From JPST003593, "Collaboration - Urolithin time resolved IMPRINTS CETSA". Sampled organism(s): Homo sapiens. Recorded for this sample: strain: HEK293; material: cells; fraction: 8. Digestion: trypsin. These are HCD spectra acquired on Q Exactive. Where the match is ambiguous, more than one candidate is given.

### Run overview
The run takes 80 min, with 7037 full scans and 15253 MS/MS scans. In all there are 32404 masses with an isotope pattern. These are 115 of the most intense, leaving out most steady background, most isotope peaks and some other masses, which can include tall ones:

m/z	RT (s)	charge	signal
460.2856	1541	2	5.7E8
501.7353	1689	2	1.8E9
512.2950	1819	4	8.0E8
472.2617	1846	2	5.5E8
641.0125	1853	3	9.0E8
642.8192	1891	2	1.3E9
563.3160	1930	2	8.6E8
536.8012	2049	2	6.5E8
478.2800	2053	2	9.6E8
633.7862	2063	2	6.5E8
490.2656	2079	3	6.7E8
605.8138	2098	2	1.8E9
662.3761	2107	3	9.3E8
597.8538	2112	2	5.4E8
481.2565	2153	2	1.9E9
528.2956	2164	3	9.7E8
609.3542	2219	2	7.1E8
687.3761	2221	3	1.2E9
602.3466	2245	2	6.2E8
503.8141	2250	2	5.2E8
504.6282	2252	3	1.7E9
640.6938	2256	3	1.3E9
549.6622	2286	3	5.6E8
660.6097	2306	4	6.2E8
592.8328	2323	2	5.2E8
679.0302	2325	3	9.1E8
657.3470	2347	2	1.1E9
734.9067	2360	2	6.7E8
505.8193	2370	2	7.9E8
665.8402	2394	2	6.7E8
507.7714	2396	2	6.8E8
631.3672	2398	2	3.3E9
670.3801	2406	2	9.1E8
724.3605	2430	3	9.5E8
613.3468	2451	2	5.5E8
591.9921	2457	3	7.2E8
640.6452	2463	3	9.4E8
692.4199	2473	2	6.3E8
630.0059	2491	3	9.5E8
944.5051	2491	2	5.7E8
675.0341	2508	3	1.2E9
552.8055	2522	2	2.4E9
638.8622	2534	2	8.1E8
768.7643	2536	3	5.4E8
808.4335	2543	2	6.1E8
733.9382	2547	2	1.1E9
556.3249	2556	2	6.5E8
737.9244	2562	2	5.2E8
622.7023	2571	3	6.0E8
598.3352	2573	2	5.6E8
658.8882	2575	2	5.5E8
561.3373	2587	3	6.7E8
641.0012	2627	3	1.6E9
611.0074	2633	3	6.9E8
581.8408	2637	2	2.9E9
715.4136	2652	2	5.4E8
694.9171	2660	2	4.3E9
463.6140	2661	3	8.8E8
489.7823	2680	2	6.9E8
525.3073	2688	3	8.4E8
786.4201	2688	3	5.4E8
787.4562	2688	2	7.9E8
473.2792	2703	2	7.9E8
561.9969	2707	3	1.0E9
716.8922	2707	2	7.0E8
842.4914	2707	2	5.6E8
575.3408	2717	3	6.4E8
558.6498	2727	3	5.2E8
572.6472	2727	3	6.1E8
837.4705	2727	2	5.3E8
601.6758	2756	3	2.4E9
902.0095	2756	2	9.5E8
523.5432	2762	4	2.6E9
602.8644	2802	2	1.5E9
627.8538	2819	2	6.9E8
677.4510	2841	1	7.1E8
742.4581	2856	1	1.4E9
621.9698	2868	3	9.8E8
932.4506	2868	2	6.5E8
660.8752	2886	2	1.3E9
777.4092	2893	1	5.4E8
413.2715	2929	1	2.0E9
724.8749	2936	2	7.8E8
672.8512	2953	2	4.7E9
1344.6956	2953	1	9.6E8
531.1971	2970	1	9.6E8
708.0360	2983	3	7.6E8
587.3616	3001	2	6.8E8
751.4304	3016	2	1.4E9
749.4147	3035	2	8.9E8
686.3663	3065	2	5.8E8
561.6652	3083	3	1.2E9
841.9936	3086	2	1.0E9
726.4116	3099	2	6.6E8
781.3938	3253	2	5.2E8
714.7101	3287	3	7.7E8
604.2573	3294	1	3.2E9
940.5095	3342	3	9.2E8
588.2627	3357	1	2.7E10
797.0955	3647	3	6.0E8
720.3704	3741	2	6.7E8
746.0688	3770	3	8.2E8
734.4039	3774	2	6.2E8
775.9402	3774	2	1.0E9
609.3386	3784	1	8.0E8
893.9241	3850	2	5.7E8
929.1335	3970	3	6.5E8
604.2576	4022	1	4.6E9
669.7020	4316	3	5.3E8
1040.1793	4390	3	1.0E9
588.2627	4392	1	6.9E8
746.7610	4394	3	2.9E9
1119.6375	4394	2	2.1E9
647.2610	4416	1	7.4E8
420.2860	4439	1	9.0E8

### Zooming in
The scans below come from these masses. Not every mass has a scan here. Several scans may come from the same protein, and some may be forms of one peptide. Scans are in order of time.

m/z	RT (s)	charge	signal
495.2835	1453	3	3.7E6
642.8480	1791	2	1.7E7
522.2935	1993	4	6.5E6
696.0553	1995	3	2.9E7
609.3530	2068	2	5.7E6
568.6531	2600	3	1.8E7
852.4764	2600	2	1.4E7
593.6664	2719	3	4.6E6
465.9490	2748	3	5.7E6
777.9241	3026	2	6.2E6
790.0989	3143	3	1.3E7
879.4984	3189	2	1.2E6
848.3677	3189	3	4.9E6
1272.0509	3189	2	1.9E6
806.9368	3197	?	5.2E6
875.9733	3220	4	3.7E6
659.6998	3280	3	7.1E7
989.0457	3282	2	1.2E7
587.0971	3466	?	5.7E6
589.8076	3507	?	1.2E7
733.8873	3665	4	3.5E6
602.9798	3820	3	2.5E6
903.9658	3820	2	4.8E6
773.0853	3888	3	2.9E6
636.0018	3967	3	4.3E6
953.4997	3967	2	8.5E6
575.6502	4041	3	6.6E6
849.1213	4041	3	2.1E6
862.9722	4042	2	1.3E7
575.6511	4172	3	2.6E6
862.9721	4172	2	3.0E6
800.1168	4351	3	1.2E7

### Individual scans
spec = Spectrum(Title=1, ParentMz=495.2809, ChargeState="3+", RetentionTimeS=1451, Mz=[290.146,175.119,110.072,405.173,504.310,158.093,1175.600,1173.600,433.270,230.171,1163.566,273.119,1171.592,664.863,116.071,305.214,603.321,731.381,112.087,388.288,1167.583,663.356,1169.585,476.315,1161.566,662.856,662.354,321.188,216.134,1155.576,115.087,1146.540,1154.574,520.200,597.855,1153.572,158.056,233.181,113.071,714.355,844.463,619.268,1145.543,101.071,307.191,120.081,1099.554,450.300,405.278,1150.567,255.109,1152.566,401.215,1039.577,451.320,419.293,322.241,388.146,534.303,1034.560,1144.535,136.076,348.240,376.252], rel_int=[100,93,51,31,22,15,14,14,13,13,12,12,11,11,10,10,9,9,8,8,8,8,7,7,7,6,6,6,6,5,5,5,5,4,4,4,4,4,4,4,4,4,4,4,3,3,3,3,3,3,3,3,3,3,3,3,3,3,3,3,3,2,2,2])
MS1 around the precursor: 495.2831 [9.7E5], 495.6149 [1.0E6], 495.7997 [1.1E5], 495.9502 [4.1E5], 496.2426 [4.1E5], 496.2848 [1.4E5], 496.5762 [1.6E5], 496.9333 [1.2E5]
Possible sequences:
  [+304.2071]-QK[+304.2071]VDDDR 99%
Source protein: Cullin-3 (CUL3, Q13618)
Peak identities: 290.15 [y2] | 175.12 [y1] | 405.17 [y3] | 158.09 [y1-NH3] | 433.27 [b1] | 273.12 [y2-NH3] | 305.21 [tag ion] | 112.09 [R-NH3 immonium] | 520.20 [y4] | 597.86 [b5²⁺] | 619.27 [y5] | 101.07 [Q immonium] | 405.28 [a1] | 388.15 [y3-NH3]

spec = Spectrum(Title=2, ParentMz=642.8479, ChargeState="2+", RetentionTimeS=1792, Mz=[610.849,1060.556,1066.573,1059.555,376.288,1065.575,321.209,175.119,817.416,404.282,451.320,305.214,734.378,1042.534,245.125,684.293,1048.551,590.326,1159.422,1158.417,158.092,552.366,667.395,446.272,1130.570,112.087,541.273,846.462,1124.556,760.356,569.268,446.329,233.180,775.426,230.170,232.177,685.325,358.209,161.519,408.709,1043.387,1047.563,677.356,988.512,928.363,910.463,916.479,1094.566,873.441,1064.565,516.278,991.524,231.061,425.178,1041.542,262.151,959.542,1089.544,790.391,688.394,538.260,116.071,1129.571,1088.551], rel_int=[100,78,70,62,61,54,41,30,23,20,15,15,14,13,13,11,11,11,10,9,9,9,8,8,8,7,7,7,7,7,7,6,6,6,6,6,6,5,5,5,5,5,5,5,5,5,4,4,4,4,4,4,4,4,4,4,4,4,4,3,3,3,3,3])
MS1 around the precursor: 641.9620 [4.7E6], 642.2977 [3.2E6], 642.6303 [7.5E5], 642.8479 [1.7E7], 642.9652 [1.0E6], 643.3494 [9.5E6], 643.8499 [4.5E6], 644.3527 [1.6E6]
Possible sequences:
  [+304.2071]-VM[+15.9949]GSGSALSR 99%
Source protein: Sedoheptulokinase (SHPK, Q9UHJ6)
Peak identities: 610.85 [prec-CH4SO²⁺] | 376.29 [a1] | 175.12 [y1] | 817.42 [y9-CH4SO] | 404.28 [b1] | 305.21 [tag ion] | 734.38 [y8] | 245.13 [y2-NH3] | 590.33 [y6] | 158.09 [y1-NH3] | 446.27 [y4] | 112.09 [R-NH3 immonium] | 846.46 [b7-CH4SO] | 775.43 [b6-CH4SO] | 358.21 [y3-NH3] | 677.36 [y7] | 910.46 [b7] | 516.28 [y5-NH3] | 262.15 [y2] | 959.54 [b8-CH4SO] | 688.39 [b5-CH4SO]

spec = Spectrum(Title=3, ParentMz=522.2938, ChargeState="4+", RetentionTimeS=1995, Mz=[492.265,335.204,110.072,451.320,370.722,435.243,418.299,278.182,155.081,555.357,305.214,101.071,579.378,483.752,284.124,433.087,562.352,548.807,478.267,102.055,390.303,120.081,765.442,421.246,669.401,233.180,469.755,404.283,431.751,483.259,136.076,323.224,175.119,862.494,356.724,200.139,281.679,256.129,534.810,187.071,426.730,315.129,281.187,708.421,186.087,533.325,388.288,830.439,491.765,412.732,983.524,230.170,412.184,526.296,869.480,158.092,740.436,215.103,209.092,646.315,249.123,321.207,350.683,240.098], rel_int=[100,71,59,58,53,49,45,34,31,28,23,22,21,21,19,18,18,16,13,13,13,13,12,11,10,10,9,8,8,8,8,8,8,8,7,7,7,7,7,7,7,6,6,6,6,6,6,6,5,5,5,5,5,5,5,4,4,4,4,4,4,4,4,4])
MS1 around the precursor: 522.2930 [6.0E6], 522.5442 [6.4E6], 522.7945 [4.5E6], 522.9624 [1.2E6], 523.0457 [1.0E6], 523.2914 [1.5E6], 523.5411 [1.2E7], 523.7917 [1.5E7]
Possible sequences:
  [+304.2071]-IHNAENIQPGEQK[+304.2071] 99%
Source protein: Eukaryotic translation initiation factor 4 gamma 1 (EIF4G1, Q04637)
Peak identities: 492.27 [b6²⁺] | 335.20 [b3²⁺] | 110.07 [H immonium] | 451.32 [y1] | 370.72 [b4²⁺] | 435.24 [b5²⁺] | 418.30 [b1] | 278.18 [b2²⁺] | 155.08 [int. PG] | 555.36 [b2] | 305.21 [tag ion] | 101.07 [Q immonium] | 579.38 [y2] | 483.75 [b6-NH3²⁺] | 284.12 [int. PGE] | 562.35 [y2-NH3] | 548.81 [b7²⁺] | 102.06 [E immonium] | 390.30 [a1] | 765.44 [y4] | 669.40 [b3] | 431.75 [y5²⁺] | 483.26 [b6-H2O²⁺] | 862.49 [y5] | 281.68 [y2-NH3²⁺] | 187.07 [int. GE] | 426.73 [b5-NH3²⁺] | 315.13 [int. NAE] | 708.42 [y3] | 186.09 [int. NA] | 983.52 [b6] | 412.18 [int. QPGE] | 869.48 [b5] | 158.09 [int. NA-CO] | 740.44 [b4]

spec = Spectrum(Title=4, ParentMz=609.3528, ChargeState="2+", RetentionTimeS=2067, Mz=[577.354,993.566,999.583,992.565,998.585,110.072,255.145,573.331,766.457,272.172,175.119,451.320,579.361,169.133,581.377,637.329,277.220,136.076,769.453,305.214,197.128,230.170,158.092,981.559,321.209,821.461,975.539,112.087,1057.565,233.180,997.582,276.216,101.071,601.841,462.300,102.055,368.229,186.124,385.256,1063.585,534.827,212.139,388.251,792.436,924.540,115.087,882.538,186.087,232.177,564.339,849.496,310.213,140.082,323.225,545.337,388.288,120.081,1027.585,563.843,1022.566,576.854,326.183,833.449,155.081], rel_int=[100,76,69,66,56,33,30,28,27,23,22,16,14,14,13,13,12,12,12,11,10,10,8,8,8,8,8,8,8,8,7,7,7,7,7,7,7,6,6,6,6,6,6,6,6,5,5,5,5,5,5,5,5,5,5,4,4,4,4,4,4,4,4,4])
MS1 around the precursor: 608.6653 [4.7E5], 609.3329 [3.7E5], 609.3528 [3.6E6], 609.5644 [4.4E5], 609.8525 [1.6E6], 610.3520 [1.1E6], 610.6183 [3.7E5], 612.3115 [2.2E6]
Possible sequences:
  [+304.2071]-M[+15.9949]GQPVLPR 99%
Source protein: PHD finger protein 3 (PHF3, Q92576)
Peak identities: 577.35 [prec-CH4SO²⁺] | 255.15 [y2-NH3] | 573.33 [b3-CH4SO] | 766.46 [y7] | 272.17 [y2] | 175.12 [y1] | 581.38 [y5] | 637.33 [b3] | 769.45 [b5-CH4SO] | 305.21 [tag ion] | 158.09 [y1-NH3] | 112.09 [R-NH3 immonium] | 101.07 [Q immonium] | 368.23 [y3-NH3] | 385.26 [y3] | 882.54 [b6-CH4SO] | 833.45 [b5]

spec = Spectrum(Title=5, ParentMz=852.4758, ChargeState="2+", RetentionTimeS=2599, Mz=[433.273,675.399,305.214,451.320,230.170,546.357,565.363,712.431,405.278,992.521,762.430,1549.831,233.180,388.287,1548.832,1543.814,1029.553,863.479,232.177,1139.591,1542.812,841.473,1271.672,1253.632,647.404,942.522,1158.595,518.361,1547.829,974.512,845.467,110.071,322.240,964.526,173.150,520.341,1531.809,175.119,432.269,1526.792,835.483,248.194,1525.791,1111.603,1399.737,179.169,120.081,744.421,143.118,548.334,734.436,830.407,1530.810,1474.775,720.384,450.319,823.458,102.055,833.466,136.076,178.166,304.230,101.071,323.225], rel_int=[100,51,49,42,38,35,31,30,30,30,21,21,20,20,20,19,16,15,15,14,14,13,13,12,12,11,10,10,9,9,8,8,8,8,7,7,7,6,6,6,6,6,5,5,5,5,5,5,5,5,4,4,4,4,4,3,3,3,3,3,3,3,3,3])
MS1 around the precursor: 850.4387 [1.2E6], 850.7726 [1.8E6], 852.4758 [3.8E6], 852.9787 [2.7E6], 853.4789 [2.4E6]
Possible sequences:
  [+304.2071]-QLESTEFNK[+304.2071] 99%
Source protein: PHD finger protein 3 (PHF3, Q92576)
Peak identities: 433.27 [b1] | 675.40 [b3] | 305.21 [tag ion] | 451.32 [y1] | 546.36 [b2] | 565.36 [y2] | 712.43 [y3] | 405.28 [a1] | 992.52 [b6] | 762.43 [b4] | 1029.55 [y6] | 863.48 [b5] | 1139.59 [b7] | 841.47 [y4] | 1271.67 [y8] | 1253.63 [b8] | 647.40 [a3] | 942.52 [y5] | 1158.60 [y7] | 518.36 [a2] | 974.51 [b6-H2O] | 845.47 [b5-H2O] | 964.53 [a6] | 835.48 [a5] | 120.08 [F immonium] | 744.42 [b4-H2O] | 548.33 [y2-NH3] | 734.44 [a4] | 823.46 [y4-H2O] | 102.06 [E immonium] | 101.07 [Q immonium]

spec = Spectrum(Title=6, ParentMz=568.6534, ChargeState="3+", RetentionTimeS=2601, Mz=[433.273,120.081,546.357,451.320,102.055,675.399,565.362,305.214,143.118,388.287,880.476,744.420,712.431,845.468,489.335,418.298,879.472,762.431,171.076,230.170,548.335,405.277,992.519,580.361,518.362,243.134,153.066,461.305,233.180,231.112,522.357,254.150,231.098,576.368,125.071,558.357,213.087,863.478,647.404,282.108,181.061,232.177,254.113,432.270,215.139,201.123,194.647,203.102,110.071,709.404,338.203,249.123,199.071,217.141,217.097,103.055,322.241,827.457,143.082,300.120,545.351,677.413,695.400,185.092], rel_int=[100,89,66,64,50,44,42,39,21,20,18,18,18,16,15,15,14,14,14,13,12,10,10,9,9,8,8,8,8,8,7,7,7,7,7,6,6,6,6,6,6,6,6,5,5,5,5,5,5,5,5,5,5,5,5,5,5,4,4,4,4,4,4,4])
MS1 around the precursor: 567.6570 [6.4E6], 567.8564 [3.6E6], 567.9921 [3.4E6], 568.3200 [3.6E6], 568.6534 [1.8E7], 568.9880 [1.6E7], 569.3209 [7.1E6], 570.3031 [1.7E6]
The same neutral mass as scan 5, in a different charge state and at about the same time. The peaks in common include scan 5's b2, b3, b4, b5, b6, y1, y2 and y3.
Possible sequences:
  [+304.2071]-QLESTEFNK[+304.2071] 99%
Source protein: PHD finger protein 3 (PHF3, Q92576)
Peak identities: 433.27 [b1] | 120.08 [F immonium] | 546.36 [b2] | 451.32 [y1] | 102.06 [E immonium] | 675.40 [b3] | 565.36 [y2] | 305.21 [tag ion] | 744.42 [b4-H2O] | 712.43 [y3] | 845.47 [b5-H2O] | 762.43 [b4] | 548.34 [y2-NH3] | 405.28 [a1] | 992.52 [b6] | 518.36 [a2] | 243.13 [int. LE] | 231.10 [int. TE] | 213.09 [int. TE-H2O] | 863.48 [b5] | 647.40 [a3] | 215.14 [int. LE-CO] | 203.10 [int. TE-CO] | 695.40 [y3-NH3]

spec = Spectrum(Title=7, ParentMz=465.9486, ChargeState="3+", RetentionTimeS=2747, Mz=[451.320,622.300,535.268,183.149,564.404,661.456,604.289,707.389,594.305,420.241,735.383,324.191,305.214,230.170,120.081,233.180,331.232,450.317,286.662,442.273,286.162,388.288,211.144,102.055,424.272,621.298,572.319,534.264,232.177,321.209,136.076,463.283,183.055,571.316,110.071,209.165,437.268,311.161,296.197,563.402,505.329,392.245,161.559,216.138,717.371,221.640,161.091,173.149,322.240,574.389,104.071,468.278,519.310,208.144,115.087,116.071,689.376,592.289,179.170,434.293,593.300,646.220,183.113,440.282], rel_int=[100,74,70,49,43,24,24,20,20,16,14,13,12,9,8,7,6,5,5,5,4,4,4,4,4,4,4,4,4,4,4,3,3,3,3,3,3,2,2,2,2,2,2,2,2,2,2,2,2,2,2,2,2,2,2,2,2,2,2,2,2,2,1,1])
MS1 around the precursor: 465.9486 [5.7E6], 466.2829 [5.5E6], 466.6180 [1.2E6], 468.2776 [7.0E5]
Possible sequences:
  [+304.2071]-DDSLPIK[+304.2071] 98%
Source protein: CD2-associated protein (CD2AP, Q9Y5K6)
Peak identities: 451.32 [y1] | 622.30 [b3] | 535.27 [b2] | 183.15 [int. LP-CO] | 564.40 [y2] | 661.46 [y3] | 604.29 [b3-H2O] | 707.39 [a4] | 594.31 [a3] | 420.24 [b1] | 735.38 [b4] | 305.21 [tag ion] | 331.23 [y3²⁺] | 211.14 [int. LP] | 392.25 [a1] | 717.37 [b4-H2O] | 434.29 [y1-NH3]

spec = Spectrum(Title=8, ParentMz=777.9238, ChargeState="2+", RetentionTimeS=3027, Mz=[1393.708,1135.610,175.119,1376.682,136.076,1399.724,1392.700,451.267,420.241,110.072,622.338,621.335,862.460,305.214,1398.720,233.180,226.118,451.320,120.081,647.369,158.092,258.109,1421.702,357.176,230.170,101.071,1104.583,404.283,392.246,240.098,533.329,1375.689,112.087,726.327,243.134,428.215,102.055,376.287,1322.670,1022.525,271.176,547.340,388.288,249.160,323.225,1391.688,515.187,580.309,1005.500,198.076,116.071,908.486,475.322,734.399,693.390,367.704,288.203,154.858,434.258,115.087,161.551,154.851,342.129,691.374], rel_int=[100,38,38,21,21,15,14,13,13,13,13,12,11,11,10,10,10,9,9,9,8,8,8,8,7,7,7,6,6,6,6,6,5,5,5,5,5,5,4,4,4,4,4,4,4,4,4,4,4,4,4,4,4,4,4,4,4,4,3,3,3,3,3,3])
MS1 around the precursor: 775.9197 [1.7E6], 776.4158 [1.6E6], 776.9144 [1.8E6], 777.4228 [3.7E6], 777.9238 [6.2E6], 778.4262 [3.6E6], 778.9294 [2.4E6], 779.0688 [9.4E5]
Possible sequences:
  [+304.2071]-DLNSQLEYLR 99%
Source protein: Structural maintenance of chromosomes flexible hinge domain-containing protein 1 (SMCHD1, A6NHR9)
Peak identities: 1135.61 [y9] | 175.12 [y1] | 136.08 [Y immonium] | 451.27 [y3] | 420.24 [b1] | 862.46 [b5] | 305.21 [tag ion] | 647.37 [b3] | 158.09 [y1-NH3] | 101.07 [Q immonium] | 1104.58 [b7] | 392.25 [a1] | 533.33 [b2] | 112.09 [R-NH3 immonium] | 102.06 [E immonium] | 1022.53 [y8] | 271.18 [y2-NH3] | 580.31 [y4] | 1005.50 [y8-NH3] | 908.49 [y7] | 734.40 [b4] | 693.39 [y5] | 288.20 [y2]

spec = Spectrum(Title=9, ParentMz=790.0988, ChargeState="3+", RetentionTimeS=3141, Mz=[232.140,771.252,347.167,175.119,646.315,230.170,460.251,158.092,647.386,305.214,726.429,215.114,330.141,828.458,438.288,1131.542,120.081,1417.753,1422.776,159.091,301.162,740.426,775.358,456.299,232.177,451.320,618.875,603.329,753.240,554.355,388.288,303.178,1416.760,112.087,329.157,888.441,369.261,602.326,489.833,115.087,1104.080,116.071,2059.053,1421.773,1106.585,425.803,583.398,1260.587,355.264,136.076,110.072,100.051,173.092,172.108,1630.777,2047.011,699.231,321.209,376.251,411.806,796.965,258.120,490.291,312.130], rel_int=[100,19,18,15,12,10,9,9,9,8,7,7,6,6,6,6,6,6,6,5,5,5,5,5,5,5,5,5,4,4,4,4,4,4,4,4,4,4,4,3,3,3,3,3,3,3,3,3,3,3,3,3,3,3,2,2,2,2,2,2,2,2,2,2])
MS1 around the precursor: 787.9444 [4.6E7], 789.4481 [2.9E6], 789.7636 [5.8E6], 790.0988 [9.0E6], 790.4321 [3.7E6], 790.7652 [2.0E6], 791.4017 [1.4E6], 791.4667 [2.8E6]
Possible sequences:
  [+304.2071]-K[+304.2071]LQEEGWLEGELN[+0.9840]GR isolated at M+1 90%
Source protein: CD2-associated protein (CD2AP, Q9Y5K6)
Peak identities: 232.14 [y2] | 347.17 [y3] | 175.12 [y1] | 646.32 [y6] | 460.25 [y4] | 158.09 [y1-NH3] | 647.39 [b6²⁺] | 305.21 [tag ion] | 215.11 [y2-NH3] | 330.14 [y3-NH3] | 1131.54 [y10] | 159.09 [W immonium] | 740.43 [b7²⁺] | 775.36 [y7] | 618.88 [b5²⁺] | 554.36 [b4²⁺] | 112.09 [R-NH3 immonium] | 329.16 [y3-H2O] | 888.44 [y8] | 369.26 [b1²⁺] | 489.83 [b3²⁺] | 425.80 [b2²⁺] | 1260.59 [y11] | 1630.78 [y14] | 796.97 [b8²⁺]

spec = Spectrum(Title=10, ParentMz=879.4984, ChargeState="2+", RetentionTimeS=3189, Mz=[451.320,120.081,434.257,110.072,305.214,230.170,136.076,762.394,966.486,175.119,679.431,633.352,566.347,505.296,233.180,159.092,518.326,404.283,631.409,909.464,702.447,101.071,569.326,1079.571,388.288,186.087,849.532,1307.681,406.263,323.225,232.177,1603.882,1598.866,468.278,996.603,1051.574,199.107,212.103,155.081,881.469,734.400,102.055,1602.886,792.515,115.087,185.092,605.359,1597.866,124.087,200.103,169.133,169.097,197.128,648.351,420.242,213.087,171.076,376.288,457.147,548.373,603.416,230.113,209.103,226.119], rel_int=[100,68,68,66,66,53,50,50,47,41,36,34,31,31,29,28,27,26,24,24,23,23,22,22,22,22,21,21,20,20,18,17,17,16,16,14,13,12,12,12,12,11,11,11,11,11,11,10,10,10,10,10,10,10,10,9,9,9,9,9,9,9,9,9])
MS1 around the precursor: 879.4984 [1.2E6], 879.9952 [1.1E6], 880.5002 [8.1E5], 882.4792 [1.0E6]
Possible sequences:
  [+304.2071]-EAQEFGILDK[+304.2071] 99%
Source protein: ATP-dependent Clp protease proteolytic subunit, mitochondrial (CLPP, Q16740)
Peak identities: 451.32 [y1] | 120.08 [F immonium] | 434.26 [b1] | 305.21 [tag ion] | 762.39 [b4] | 966.49 [b6] | 679.43 [y3] | 633.35 [b3] | 566.35 [y2] | 505.30 [b2] | 909.46 [b5] | 101.07 [Q immonium] | 1079.57 [b7] | 849.53 [y5] | 1307.68 [b9] | 406.26 [a1] | 996.60 [y6] | 1051.57 [a7] | 881.47 [a5] | 734.40 [a4] | 102.06 [E immonium] | 792.52 [y4] | 605.36 [a3] | 200.10 [int. AQ]

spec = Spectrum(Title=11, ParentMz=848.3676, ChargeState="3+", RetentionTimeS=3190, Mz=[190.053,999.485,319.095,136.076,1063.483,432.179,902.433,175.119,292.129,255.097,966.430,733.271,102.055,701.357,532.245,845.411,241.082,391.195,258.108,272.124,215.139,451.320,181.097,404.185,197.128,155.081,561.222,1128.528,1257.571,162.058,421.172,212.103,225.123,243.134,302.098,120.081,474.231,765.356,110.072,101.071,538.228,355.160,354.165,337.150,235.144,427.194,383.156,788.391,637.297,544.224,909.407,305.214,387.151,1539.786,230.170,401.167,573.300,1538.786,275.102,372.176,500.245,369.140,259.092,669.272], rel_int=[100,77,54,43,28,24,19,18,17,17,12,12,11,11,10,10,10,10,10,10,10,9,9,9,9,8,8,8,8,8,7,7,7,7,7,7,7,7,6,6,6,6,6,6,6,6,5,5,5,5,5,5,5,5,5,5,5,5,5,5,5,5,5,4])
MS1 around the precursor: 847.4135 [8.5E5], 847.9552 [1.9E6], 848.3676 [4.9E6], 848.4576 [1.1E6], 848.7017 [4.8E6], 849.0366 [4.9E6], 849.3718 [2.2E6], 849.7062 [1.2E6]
Possible sequences:
  [+42.0106]-M[+15.9949]ELEDGVVYQEEPGGSGAVM[+15.9949]SER 99%
Source protein: C-Jun-amino-terminal kinase-interacting protein 4 (SPAG9, O60271)
Peak identities: 190.05 [b1] | 999.49 [y11-CH4SO] | 319.10 [b2] | 136.08 [Y immonium] | 1063.48 [y11] | 432.18 [b3] | 902.43 [y10-CH4SO] | 175.12 [y1] | 292.13 [int. YQ] | 255.10 [b2-CH4SO] | 966.43 [y10] | 733.27 [b6] | 102.06 [E immonium] | 701.36 [y7-CH4SO] | 532.25 [y11²⁺] | 845.41 [y9-CH4SO] | 241.08 [int. EE-H2O] | 391.20 [y3] | 258.11 [int. QE] | 272.12 [int. DGV] | 215.14 [int. EL-CO] | 404.19 [a3] | 155.08 [int. PG] | 561.22 [b4] | 1128.53 [y12-CH4SO] | 1257.57 [y13-CH4SO] | 162.06 [a1] | 421.17 [int. YQE] | 212.10 [int. PGG] | 225.12 [int. EL-H2O] | 243.13 [int. EL] | 302.10 [int. EDG] | 474.23 [y4-CH4SO] | 765.36 [y7] | 101.07 [Q immonium] | 538.23 [y4] | 354.17 [int. ELE-H2O] | 427.19 [int. PGGSGA] | 788.39 [y8-CH4SO] | 637.30 [y5] | 909.41 [y9] | 387.15 [int. QEE] | 401.17 [int. EDGV] | 573.30 [y5-CH4SO] | 372.18 [int. ELE] | 500.25 [y11-CH4SO²⁺] | 369.14 [int. QEE-H2O] | 259.09 [int. EE] | 669.27 [b6-CH4SO]

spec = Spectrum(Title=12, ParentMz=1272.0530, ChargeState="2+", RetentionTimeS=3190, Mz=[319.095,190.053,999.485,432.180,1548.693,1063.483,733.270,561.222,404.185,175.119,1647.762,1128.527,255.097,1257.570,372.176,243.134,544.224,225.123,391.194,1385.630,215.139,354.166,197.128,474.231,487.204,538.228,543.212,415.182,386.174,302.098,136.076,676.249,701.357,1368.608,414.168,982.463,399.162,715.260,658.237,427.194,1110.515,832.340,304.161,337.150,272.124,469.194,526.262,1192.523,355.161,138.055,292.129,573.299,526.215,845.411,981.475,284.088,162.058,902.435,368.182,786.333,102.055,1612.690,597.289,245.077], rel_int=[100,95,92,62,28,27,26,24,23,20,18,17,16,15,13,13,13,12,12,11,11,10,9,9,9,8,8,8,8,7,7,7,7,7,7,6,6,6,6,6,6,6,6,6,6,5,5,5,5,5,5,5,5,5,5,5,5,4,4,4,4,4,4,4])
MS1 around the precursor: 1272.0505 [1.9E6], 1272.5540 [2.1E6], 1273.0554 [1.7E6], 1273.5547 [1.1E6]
Same neutral mass as scan 11, at another charge and at about the same time. Shared peaks include scan 11's b2, b3, b4, b6, y1, y3, y4 and y11.
Possible sequences:
  [+42.0106]-M[+15.9949]ELEDGVVYQEEPGGSGAVM[+15.9949]SER 99%
Source protein: C-Jun-amino-terminal kinase-interacting protein 4 (SPAG9, O60271)
Peak identities: 319.10 [b2] | 190.05 [b1] | 999.49 [y11-CH4SO] | 432.18 [b3] | 1548.69 [y15-CH4SO] | 1063.48 [y11] | 733.27 [b6] | 561.22 [b4] | 404.19 [a3] | 175.12 [y1] | 1647.76 [y16-CH4SO] | 1128.53 [y12-CH4SO] | 255.10 [b2-CH4SO] | 1257.57 [y13-CH4SO] | 372.18 [int. ELE] | 243.13 [int. EL] | 225.12 [int. EL-H2O] | 391.19 [y3] | 1385.63 [y14-CH4SO] | 215.14 [int. EL-CO] | 354.17 [int. ELE-H2O] | 474.23 [y4-CH4SO] | 487.20 [int. ELED] | 538.23 [y4] | 543.21 [b4-H2O] | 415.18 [int. LEDG] | 302.10 [int. EDG] | 136.08 [Y immonium] | 676.25 [b5] | 701.36 [y7-CH4SO] | 414.17 [b3-H2O] | 715.26 [b6-H2O] | 658.24 [b5-H2O] | 427.19 [int. PGGSGA] | 832.34 [b7] | 304.16 [y2] | 272.12 [int. DGV] | 1192.52 [y12] | 292.13 [int. YQ] | 573.30 [y5-CH4SO] | 845.41 [y9-CH4SO] | 284.09 [int. EDG-H2O] | 162.06 [a1] | 902.44 [y10-CH4SO] | 368.18 [b3-CH4SO] | 102.06 [E immonium] | 1612.69 [y15] | 245.08 [int. ED]

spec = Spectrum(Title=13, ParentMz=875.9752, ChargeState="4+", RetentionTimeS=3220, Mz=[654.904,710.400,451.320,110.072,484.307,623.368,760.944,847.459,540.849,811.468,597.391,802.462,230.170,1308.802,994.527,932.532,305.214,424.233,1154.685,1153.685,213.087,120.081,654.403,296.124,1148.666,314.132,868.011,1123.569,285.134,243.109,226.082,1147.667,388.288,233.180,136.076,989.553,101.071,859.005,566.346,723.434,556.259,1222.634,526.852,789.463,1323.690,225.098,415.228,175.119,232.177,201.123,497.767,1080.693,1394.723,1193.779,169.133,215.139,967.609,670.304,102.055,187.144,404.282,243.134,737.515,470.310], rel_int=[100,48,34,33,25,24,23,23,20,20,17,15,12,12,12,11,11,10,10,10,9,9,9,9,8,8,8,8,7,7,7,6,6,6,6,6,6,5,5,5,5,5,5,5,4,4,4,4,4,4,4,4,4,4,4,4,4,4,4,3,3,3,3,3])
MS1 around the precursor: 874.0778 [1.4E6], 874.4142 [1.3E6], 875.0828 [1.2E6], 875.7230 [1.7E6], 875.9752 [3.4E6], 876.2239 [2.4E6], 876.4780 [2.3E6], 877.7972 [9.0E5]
Possible sequences:
  [+304.2071]-K[+304.2071]TEILDPDTLENQATVEFHSGDK[+304.2071] isolated at M+1 99%
Source protein: PHD finger protein 3 (PHF3, Q92576)
Peak identities: 654.90 [b6²⁺] | 710.40 [y4] | 451.32 [y1] | 110.07 [H immonium] | 484.31 [b3²⁺] | 623.37 [y3] | 760.94 [b8²⁺] | 847.46 [y5] | 540.85 [b4²⁺] | 811.47 [b9²⁺] | 597.39 [b5²⁺] | 802.46 [b9-H2O²⁺] | 1308.80 [b6] | 994.53 [y6] | 932.53 [b11²⁺] | 305.21 [tag ion] | 424.23 [y5²⁺] | 213.09 [int. DP] | 120.08 [F immonium] | 296.12 [int. PDT-H2O] | 314.13 [int. PDT] | 868.01 [b10²⁺] | 1123.57 [y7] | 285.13 [int. FH] | 243.11 [int. NQ] | 989.55 [b12²⁺] | 101.07 [Q immonium] | 859.01 [b10-H2O²⁺] | 566.35 [y2] | 556.26 [int. PDTLE] | 1222.63 [y8] | 1323.69 [y9] | 225.10 [int. HS] | 415.23 [y5-H2O²⁺] | 201.12 [int. TV] | 497.77 [y6²⁺] | 1080.69 [b4] | 1394.72 [y10] | 1193.78 [b5] | 215.14 [int. TL] | 967.61 [b3] | 670.30 [int. PDTLEN] | 102.06 [E immonium] | 187.14 [int. TL-CO] | 243.13 [int. EI] | 737.52 [b1]

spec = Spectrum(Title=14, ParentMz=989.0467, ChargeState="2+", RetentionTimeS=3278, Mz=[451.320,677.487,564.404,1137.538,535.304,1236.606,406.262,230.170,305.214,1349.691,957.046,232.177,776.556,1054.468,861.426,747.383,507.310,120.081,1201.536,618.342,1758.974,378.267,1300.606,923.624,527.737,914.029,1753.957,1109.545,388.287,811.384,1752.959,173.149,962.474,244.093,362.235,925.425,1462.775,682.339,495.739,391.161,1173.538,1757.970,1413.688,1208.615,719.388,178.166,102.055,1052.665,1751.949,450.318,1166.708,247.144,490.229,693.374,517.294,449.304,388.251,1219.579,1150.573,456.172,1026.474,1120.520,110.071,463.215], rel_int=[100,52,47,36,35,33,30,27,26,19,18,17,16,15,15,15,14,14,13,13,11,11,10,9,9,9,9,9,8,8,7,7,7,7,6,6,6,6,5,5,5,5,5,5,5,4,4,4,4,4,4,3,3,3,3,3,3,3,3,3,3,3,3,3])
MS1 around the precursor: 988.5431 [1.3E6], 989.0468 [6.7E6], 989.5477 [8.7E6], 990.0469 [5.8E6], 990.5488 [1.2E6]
Possible sequences:
  [+304.2071]-TEM[+15.9949]ENEFVLIK[+304.2071] 99%
Source protein: Keratin, type II cytoskeletal 8 (KRT8, P05787) (or a close relative)
Peak identities: 451.32 [y1] | 677.49 [y3] | 564.40 [y2] | 1137.54 [b7-CH4SO] | 535.30 [b2] | 1236.61 [b8-CH4SO] | 406.26 [b1] | 305.21 [tag ion] | 1349.69 [b9-CH4SO] | 957.05 [prec-CH4SO²⁺] | 776.56 [y4] | 1054.47 [b6] | 861.43 [b5-CH4SO] | 747.38 [b4-CH4SO] | 507.31 [a2] | 120.08 [F immonium] | 1201.54 [b7] | 618.34 [b3-CH4SO] | 378.27 [a1] | 1300.61 [b8] | 923.62 [y5] | 811.38 [b4] | 244.09 [int. EN] | 925.43 [b5] | 1462.78 [b10-CH4SO] | 682.34 [b3] | 391.16 [int. NEF] | 1173.54 [a7] | 1413.69 [b9] | 102.06 [E immonium] | 1052.67 [y6] | 1166.71 [y7] | 247.14 [int. FV] | 490.23 [int. NEFV] | 517.29 [b2-H2O] | 1026.47 [a6]

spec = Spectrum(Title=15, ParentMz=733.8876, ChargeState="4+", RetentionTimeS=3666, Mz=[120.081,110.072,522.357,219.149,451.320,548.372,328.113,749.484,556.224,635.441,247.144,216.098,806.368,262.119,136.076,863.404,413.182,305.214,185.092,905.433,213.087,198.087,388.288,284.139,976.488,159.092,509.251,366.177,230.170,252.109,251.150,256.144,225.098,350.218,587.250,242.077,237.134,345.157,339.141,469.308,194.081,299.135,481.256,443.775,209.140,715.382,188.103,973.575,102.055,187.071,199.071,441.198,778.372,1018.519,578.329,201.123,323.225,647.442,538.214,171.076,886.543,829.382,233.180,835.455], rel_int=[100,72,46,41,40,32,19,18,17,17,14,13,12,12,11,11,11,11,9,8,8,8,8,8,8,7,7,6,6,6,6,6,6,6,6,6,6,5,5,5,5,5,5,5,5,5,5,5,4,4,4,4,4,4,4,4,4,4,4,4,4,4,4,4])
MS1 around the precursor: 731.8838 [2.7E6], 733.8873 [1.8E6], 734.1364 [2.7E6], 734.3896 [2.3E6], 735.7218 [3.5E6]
Possible sequences: none found

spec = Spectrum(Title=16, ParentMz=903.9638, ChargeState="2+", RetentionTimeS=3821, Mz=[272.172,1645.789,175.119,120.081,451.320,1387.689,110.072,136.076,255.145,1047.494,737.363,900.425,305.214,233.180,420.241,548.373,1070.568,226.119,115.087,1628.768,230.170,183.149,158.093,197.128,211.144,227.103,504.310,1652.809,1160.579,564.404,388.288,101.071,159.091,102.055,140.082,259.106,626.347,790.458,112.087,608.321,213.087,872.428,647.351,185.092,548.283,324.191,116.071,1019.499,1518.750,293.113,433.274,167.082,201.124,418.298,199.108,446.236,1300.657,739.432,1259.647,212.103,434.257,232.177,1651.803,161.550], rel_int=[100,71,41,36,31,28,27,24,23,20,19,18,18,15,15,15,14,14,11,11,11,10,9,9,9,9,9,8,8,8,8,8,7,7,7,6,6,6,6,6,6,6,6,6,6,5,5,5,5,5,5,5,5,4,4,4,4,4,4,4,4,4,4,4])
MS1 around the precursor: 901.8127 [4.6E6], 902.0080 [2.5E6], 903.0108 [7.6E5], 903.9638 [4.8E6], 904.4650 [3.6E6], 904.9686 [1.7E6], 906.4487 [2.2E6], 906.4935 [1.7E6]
Possible sequences:
  [+304.2071]-DSTEYFIVFEPR 99%
Source protein: Structural maintenance of chromosomes flexible hinge domain-containing protein 1 (SMCHD1, A6NHR9)
Peak identities: 272.17 [y2] | 175.12 [y1] | 120.08 [F immonium] | 1387.69 [y11] | 136.08 [Y immonium] | 255.15 [y2-NH3] | 1047.49 [b6] | 737.36 [b4] | 900.43 [b5] | 305.21 [tag ion] | 420.24 [b1] | 1070.57 [y8] | 158.09 [y1-NH3] | 227.10 [int. EP] | 1160.58 [b7] | 102.06 [E immonium] | 112.09 [R-NH3 immonium] | 608.32 [b3] | 872.43 [a5] | 647.35 [y5] | 548.28 [y4] | 1019.50 [a6] | 293.11 [int. EY] | 199.11 [int. EP-CO] | 1300.66 [y10] | 1259.65 [b8]

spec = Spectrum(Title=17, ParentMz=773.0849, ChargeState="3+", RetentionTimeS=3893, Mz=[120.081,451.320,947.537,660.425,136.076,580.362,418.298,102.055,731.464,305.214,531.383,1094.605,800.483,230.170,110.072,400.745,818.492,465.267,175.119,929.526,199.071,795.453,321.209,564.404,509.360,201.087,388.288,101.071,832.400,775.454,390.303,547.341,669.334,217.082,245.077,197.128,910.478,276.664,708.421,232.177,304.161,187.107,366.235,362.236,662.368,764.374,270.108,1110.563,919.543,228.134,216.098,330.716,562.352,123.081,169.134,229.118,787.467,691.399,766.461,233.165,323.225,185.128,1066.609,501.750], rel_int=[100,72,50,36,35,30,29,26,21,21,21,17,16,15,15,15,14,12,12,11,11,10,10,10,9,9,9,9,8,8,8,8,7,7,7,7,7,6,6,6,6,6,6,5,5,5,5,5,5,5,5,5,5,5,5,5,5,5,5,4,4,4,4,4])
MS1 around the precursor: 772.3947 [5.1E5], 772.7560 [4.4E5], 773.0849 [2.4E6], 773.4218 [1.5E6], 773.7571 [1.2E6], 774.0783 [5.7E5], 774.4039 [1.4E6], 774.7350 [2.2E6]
Possible sequences:
  [+304.2071]-LLEASEFLAEDSQEK[+304.2071] 99%
Source protein: UDP-glucose:glycoprotein glucosyltransferase 1 (UGGT1, Q9NYU2)
Peak identities: 120.08 [F immonium] | 451.32 [y1] | 947.54 [b6] | 660.43 [b3] | 580.36 [y2] | 418.30 [b1] | 102.06 [E immonium] | 731.46 [b4] | 305.21 [tag ion] | 531.38 [b2] | 1094.61 [b7] | 800.48 [b5-H2O] | 818.49 [b5] | 929.53 [b6-H2O] | 199.07 [int. SE-H2O] | 795.45 [y4] | 201.09 [int. EA] | 101.07 [Q immonium] | 390.30 [a1] | 217.08 [int. SE] | 245.08 [int. ED] | 910.48 [y5] | 708.42 [y3] | 1110.56 [y7] | 919.54 [a6] | 216.10 [int. SQ] | 562.35 [y2-H2O] | 691.40 [y3-NH3] | 185.13 [int. LA] | 1066.61 [a7]

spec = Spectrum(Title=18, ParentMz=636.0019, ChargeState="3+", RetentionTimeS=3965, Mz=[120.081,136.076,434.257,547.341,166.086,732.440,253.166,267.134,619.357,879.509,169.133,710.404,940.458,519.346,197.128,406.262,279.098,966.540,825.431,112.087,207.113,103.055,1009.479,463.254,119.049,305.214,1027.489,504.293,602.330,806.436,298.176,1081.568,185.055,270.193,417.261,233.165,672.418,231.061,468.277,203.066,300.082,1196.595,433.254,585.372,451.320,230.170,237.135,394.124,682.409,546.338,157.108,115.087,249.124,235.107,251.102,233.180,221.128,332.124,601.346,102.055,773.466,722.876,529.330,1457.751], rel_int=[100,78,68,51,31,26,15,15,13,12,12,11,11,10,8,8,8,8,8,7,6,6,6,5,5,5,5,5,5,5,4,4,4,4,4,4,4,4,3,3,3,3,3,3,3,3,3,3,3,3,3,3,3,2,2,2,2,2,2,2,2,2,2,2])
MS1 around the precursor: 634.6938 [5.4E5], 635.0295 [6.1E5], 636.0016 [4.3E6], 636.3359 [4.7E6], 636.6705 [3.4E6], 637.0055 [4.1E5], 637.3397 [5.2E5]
Possible sequences:
  [+304.2071]-EIYDDSFIRPVTF 99%
Source protein: UDP-glucose:glycoprotein glucosyltransferase 1 (UGGT1, Q9NYU2)
Peak identities: 120.08 [F immonium] | 136.08 [Y immonium] | 434.26 [b1] | 547.34 [b2] | 166.09 [y1] | 732.44 [y6] | 267.13 [y2] | 619.36 [y5] | 879.51 [y7] | 169.13 [int. PV-CO] | 710.40 [b3] | 940.46 [b5] | 519.35 [a2] | 197.13 [int. PV] | 406.26 [a1] | 279.10 [int. YD] | 966.54 [y8] | 825.43 [b4] | 112.09 [R-NH3 immonium] | 207.11 [int. SF-CO] | 1009.48 [b6-H2O] | 463.25 [y4] | 305.21 [tag ion] | 1027.49 [b6] | 504.29 [int. SFIR] | 602.33 [y5-NH3] | 298.18 [int. PVT] | 1081.57 [y9] | 185.06 [int. DS-H2O] | 270.19 [int. IR] | 417.26 [int. FIR] | 231.06 [int. DD] | 203.07 [int. DS] | 1196.60 [y10] | 394.12 [int. YDD] | 682.41 [a3] | 249.12 [y2-H2O] | 235.11 [int. SF] | 251.10 [int. YD-CO] | 601.35 [y5-H2O] | 102.06 [E immonium] | 529.33 [b2-H2O]

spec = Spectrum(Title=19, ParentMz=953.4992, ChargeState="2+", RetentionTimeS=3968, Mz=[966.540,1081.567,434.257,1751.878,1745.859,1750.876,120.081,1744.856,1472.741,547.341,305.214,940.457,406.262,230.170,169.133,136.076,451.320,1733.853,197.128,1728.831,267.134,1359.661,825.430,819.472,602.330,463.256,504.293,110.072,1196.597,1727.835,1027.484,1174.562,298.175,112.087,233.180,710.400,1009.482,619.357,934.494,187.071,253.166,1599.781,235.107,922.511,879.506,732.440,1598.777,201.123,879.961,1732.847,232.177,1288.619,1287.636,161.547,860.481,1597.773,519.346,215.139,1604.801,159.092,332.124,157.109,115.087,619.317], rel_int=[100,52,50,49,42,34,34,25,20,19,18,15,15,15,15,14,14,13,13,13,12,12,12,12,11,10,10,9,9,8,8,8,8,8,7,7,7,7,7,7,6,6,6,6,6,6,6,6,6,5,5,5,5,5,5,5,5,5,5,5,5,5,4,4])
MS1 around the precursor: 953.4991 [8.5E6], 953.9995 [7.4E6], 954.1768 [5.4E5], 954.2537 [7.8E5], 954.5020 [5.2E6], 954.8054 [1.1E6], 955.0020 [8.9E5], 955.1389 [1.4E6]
The same neutral mass as scan 18, at another charge and at about the same time. Shared peaks include scan 18's y2, y4, y5, y6, y7, y8, y9 and y10.
Possible sequences:
  [+304.2071]-EIYDDSFIRPVTF 99%
Source protein: UDP-glucose:glycoprotein glucosyltransferase 1 (UGGT1, Q9NYU2)
Peak identities: 966.54 [y8] | 1081.57 [y9] | 434.26 [b1] | 120.08 [F immonium] | 1472.74 [y12] | 547.34 [b2] | 305.21 [tag ion] | 940.46 [b5] | 406.26 [a1] | 169.13 [int. PV-CO] | 136.08 [Y immonium] | 197.13 [int. PV] | 267.13 [y2] | 1359.66 [y11] | 825.43 [b4] | 602.33 [y5-NH3] | 463.26 [y4] | 504.29 [int. SFIR] | 1196.60 [y10] | 1027.48 [b6] | 1174.56 [b7] | 298.18 [int. PVT] | 112.09 [R-NH3 immonium] | 710.40 [b3] | 1009.48 [b6-H2O] | 619.36 [y5] | 235.11 [int. SF] | 879.51 [y7] | 732.44 [y6] | 201.12 [int. VT] | 1287.64 [b8] | 519.35 [a2]

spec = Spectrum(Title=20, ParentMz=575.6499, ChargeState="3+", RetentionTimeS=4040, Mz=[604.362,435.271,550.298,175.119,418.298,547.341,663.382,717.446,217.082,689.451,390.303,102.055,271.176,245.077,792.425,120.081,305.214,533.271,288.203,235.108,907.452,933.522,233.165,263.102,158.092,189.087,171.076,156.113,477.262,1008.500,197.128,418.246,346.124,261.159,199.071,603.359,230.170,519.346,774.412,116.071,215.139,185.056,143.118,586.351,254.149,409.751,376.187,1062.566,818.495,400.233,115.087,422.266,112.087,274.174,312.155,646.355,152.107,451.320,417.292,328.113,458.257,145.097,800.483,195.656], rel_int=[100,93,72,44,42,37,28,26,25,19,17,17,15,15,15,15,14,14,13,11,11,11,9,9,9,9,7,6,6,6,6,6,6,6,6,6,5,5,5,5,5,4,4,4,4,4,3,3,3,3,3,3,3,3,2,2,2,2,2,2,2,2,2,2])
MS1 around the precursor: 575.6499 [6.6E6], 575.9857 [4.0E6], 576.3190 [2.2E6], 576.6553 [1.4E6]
Possible sequences:
  [+304.2071]-LEGLTDEIN[+0.9840]FLR 99%
Source protein: Keratin, type II cytoskeletal 8 (KRT8, P05787) (or a close relative)
Peak identities: 604.36 [b3] | 435.27 [y3] | 550.30 [y4] | 175.12 [y1] | 418.30 [b1] | 547.34 [b2] | 663.38 [y5] | 717.45 [b4] | 217.08 [int. TD] | 689.45 [a4] | 390.30 [a1] | 102.06 [E immonium] | 271.18 [y2-NH3] | 245.08 [int. DE] | 792.43 [y6] | 120.08 [F immonium] | 305.21 [tag ion] | 533.27 [y4-NH3] | 288.20 [y2] | 235.11 [int. N[+0.9840]F-CO] | 907.45 [y7] | 933.52 [b6] | 233.17 [int. FL-CO] | 263.10 [int. N[+0.9840]F] | 158.09 [y1-NH3] | 189.09 [int. TD-CO] | 1008.50 [y8] | 197.13 [int. LT-H2O] | 418.25 [y3-NH3] | 346.12 [int. TDE] | 261.16 [int. FL] | 199.07 [int. TD-H2O] | 519.35 [a2] | 774.41 [y6-H2O] | 215.14 [int. LT] | 586.35 [b3-H2O] | 376.19 [int. IN[+0.9840]F] | 1062.57 [b7] | 818.50 [b5] | 112.09 [R-NH3 immonium] | 646.36 [y5-NH3] | 328.11 [int. TDE-H2O] | 800.48 [b5-H2O]

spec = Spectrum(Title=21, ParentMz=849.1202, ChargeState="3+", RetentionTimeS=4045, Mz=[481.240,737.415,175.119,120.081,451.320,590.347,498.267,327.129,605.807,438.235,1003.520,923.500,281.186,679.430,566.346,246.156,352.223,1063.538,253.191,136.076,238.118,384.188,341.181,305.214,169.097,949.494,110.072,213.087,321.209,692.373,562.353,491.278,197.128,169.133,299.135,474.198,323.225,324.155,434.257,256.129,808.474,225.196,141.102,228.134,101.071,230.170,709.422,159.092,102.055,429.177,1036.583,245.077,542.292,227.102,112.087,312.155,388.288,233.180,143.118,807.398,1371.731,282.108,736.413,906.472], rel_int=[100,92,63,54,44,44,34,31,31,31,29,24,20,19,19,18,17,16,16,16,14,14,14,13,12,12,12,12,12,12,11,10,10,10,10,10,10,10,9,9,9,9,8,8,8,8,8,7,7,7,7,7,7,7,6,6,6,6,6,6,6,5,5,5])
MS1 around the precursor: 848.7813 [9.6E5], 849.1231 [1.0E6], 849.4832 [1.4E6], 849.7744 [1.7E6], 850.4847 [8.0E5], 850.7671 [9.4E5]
Possible sequences:
  [+304.2071]-EGVFPDNFAVQIN[+0.9840]ELDK[+304.2071] isolated at M+1 90%
Source protein: CD2-associated protein (CD2AP, Q9Y5K6)
Peak identities: 737.42 [b4] | 120.08 [F immonium] | 451.32 [y1] | 590.35 [b3] | 327.13 [int. PDN] | 923.50 [y5] | 679.43 [y3] | 566.35 [y2] | 1063.54 [b7] | 305.21 [tag ion] | 949.49 [b6] | 562.35 [a3] | 491.28 [b2] | 474.20 [int. FPDN] | 434.26 [b1] | 808.47 [y4] | 101.07 [Q immonium] | 709.42 [a4] | 102.06 [E immonium] | 1036.58 [y6] | 906.47 [y5-NH3]

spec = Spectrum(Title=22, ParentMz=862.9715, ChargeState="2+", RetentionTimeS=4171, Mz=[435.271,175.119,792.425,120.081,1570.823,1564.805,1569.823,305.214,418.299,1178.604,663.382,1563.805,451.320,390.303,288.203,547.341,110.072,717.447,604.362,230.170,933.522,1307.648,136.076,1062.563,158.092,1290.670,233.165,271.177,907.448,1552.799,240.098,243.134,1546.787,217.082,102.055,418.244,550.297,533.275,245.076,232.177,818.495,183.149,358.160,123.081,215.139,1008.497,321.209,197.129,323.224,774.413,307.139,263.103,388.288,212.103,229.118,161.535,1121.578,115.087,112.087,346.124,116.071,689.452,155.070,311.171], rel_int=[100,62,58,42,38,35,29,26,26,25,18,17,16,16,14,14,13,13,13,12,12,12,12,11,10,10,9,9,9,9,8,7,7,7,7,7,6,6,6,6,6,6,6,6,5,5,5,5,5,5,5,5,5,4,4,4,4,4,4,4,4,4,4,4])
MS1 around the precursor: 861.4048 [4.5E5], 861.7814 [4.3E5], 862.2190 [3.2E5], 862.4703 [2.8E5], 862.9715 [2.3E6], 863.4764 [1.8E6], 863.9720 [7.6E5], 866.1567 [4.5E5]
Same neutral mass as scan 20, in a different charge state, but 2 min later. Shared peaks include scan 20's y1, y2, y3, y4, y5, y6, y7 and y8.
Possible sequences:
  [+304.2071]-LEGLTDEIN[+0.9840]FLR 99%
Source protein: Keratin, type II cytoskeletal 8 (KRT8, P05787) (or a close relative)
Peak identities: 435.27 [y3] | 175.12 [y1] | 792.43 [y6] | 120.08 [F immonium] | 305.21 [tag ion] | 418.30 [b1] | 1178.60 [y10] | 663.38 [y5] | 390.30 [a1] | 288.20 [y2] | 547.34 [b2] | 717.45 [b4] | 604.36 [b3] | 933.52 [b6] | 1307.65 [y11] | 1062.56 [b7] | 158.09 [y1-NH3] | 1290.67 [b9] | 271.18 [y2-NH3] | 907.45 [y7] | 243.13 [int. EI] | 217.08 [int. TD] | 102.06 [E immonium] | 418.24 [y3-NH3] | 550.30 [y4] | 533.28 [y4-NH3] | 245.08 [int. DE] | 818.50 [b5] | 358.16 [int. DEI] | 215.14 [int. LT] | 1008.50 [y8] | 197.13 [int. LT-H2O] | 774.41 [y6-H2O] | 263.10 [int. N[+0.9840]F] | 229.12 [int. IN[+0.9840]] | 1121.58 [y9] | 112.09 [R-NH3 immonium] | 346.12 [int. TDE] | 689.45 [a4]

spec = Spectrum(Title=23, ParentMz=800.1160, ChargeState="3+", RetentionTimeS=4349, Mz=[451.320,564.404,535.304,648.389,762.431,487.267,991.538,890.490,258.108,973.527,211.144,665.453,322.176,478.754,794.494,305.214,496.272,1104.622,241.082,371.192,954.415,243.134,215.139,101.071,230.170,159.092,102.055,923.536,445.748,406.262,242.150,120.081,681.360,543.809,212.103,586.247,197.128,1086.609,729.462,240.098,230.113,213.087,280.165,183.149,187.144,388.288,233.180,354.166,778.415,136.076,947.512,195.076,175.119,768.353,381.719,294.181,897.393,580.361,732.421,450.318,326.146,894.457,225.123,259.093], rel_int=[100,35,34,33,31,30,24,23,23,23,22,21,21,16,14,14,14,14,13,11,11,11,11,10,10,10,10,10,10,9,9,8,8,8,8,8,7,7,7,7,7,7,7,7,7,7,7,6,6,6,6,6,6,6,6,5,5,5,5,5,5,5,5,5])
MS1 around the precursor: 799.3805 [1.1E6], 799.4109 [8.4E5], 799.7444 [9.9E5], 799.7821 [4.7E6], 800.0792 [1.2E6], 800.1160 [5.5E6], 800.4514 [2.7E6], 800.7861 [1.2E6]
Possible sequences:
  [+304.2071]-TELNQTIQELEETLK[+304.2071] isolated at M+1 99%
Source protein: Homer protein homolog 1 (HOMER1, Q86YM7)
Peak identities: 451.32 [y1] | 564.40 [y2] | 535.30 [b2] | 648.39 [b3] | 762.43 [b4] | 991.54 [b6] | 890.49 [b5] | 258.11 [int. QE] | 973.53 [b6-H2O] | 665.45 [y3] | 794.49 [y4] | 305.21 [tag ion] | 1104.62 [b7] | 241.08 [int. EE-H2O] | 371.19 [int. IQE] | 243.13 [int. EL] | 215.14 [int. TI] | 101.07 [Q immonium] | 102.06 [E immonium] | 923.54 [y5] | 406.26 [b1] | 242.15 [int. IQ] | 212.10 [int. QT-H2O] | 197.13 [int. TI-H2O] | 1086.61 [b7-H2O] | 240.10 [int. QE-H2O] | 230.11 [int. QT] | 187.14 [int. TI-CO] | 225.12 [int. EL-H2O] | 259.09 [int. EE]

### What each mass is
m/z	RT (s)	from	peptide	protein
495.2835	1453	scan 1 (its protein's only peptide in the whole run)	[+304.2071]-QK[+304.2071]VDDDR	CUL3 (rests on one peptide)
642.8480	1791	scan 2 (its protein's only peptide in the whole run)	[+304.2071]-VM[+15.9949]GSGSALSR	SHPK (rests on one peptide)
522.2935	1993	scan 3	[+304.2071]-IHNAENIQPGEQK[+304.2071]	EIF4G1
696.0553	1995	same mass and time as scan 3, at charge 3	[+304.2071]-IHNAENIQPGEQK[+304.2071]	EIF4G1
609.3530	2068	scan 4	[+304.2071]-M[+15.9949]GQPVLPR	PHF3
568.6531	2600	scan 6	[+304.2071]-QLESTEFNK[+304.2071]	PHF3
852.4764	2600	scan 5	[+304.2071]-QLESTEFNK[+304.2071]	PHF3
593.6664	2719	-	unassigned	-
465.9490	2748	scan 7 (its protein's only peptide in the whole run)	[+304.2071]-DDSLPIK[+304.2071]	CD2AP (rests on one peptide)
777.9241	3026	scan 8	[+304.2071]-DLNSQLEYLR	SMCHD1
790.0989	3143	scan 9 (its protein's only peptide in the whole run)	[+304.2071]-K[+304.2071]LQEEGWLEGELN[+0.9840]GR isolated at M+1	CD2AP (rests on one peptide)
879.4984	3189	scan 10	[+304.2071]-EAQEFGILDK[+304.2071]	CLPP
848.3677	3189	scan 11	[+42.0106]-M[+15.9949]ELEDGVVYQEEPGGSGAVM[+15.9949]SER	SPAG9
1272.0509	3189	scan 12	[+42.0106]-M[+15.9949]ELEDGVVYQEEPGGSGAVM[+15.9949]SER	SPAG9
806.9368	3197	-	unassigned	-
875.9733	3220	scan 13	[+304.2071]-K[+304.2071]TEILDPDTLENQATVEFHSGDK[+304.2071] isolated at M+1	PHF3
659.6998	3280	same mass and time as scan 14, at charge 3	[+304.2071]-TEM[+15.9949]ENEFVLIK[+304.2071]	KRT8 (or a close relative)
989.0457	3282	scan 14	[+304.2071]-TEM[+15.9949]ENEFVLIK[+304.2071]	KRT8 (or a close relative)
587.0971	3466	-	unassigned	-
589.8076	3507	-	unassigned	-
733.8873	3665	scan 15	unassigned	-
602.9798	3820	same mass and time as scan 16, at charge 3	[+304.2071]-DSTEYFIVFEPR	SMCHD1
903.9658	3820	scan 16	[+304.2071]-DSTEYFIVFEPR	SMCHD1
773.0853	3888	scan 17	[+304.2071]-LLEASEFLAEDSQEK[+304.2071]	UGGT1
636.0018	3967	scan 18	[+304.2071]-EIYDDSFIRPVTF	UGGT1
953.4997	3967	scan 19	[+304.2071]-EIYDDSFIRPVTF	UGGT1
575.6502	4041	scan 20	[+304.2071]-LEGLTDEIN[+0.9840]FLR	KRT8 (or a close relative)
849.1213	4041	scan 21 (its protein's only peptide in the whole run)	[+304.2071]-EGVFPDNFAVQIN[+0.9840]ELDK[+304.2071] isolated at M+1	CD2AP (rests on one peptide)
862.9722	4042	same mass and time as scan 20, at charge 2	[+304.2071]-LEGLTDEIN[+0.9840]FLR	KRT8 (or a close relative)
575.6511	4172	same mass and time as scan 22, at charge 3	[+304.2071]-LEGLTDEIN[+0.9840]FLR	KRT8 (or a close relative)
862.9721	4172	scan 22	[+304.2071]-LEGLTDEIN[+0.9840]FLR	KRT8 (or a close relative)
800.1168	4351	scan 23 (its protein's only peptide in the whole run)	[+304.2071]-TELNQTIQELEETLK[+304.2071] isolated at M+1	HOMER1 (rests on one peptide)

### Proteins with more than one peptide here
- Scans 4, 5, 6 and 13: 3 peptides of PHD finger protein 3 (PHF3, Q92576). These scans cover residues 410-418, 776-798 and 859-866 of its 2039 residues.
- Scans 7, 9 and 21: 3 peptides of CD2-associated protein (CD2AP, Q9Y5K6). These scans cover residues 31-45, 65-71 and 317-333 of its 639 residues.
- Scans 8 and 16: 2 peptides of Structural maintenance of chromosomes flexible hinge domain-containing protein 1 (SMCHD1, A6NHR9). These scans cover residues 1585-1596 and 1925-1934 of its 2005 residues.
- Scans 14, 20 and 22: 2 peptides of Keratin, type II cytoskeletal 8 (KRT8, P05787). These scans cover residues 187-197 and 214-225 of its 483 residues.
- Scans 17, 18 and 19: 2 peptides of UDP-glucose:glycoprotein glucosyltransferase 1 (UGGT1, Q9NYU2). These scans cover residues 61-75 and 751-763 of its 1555 residues.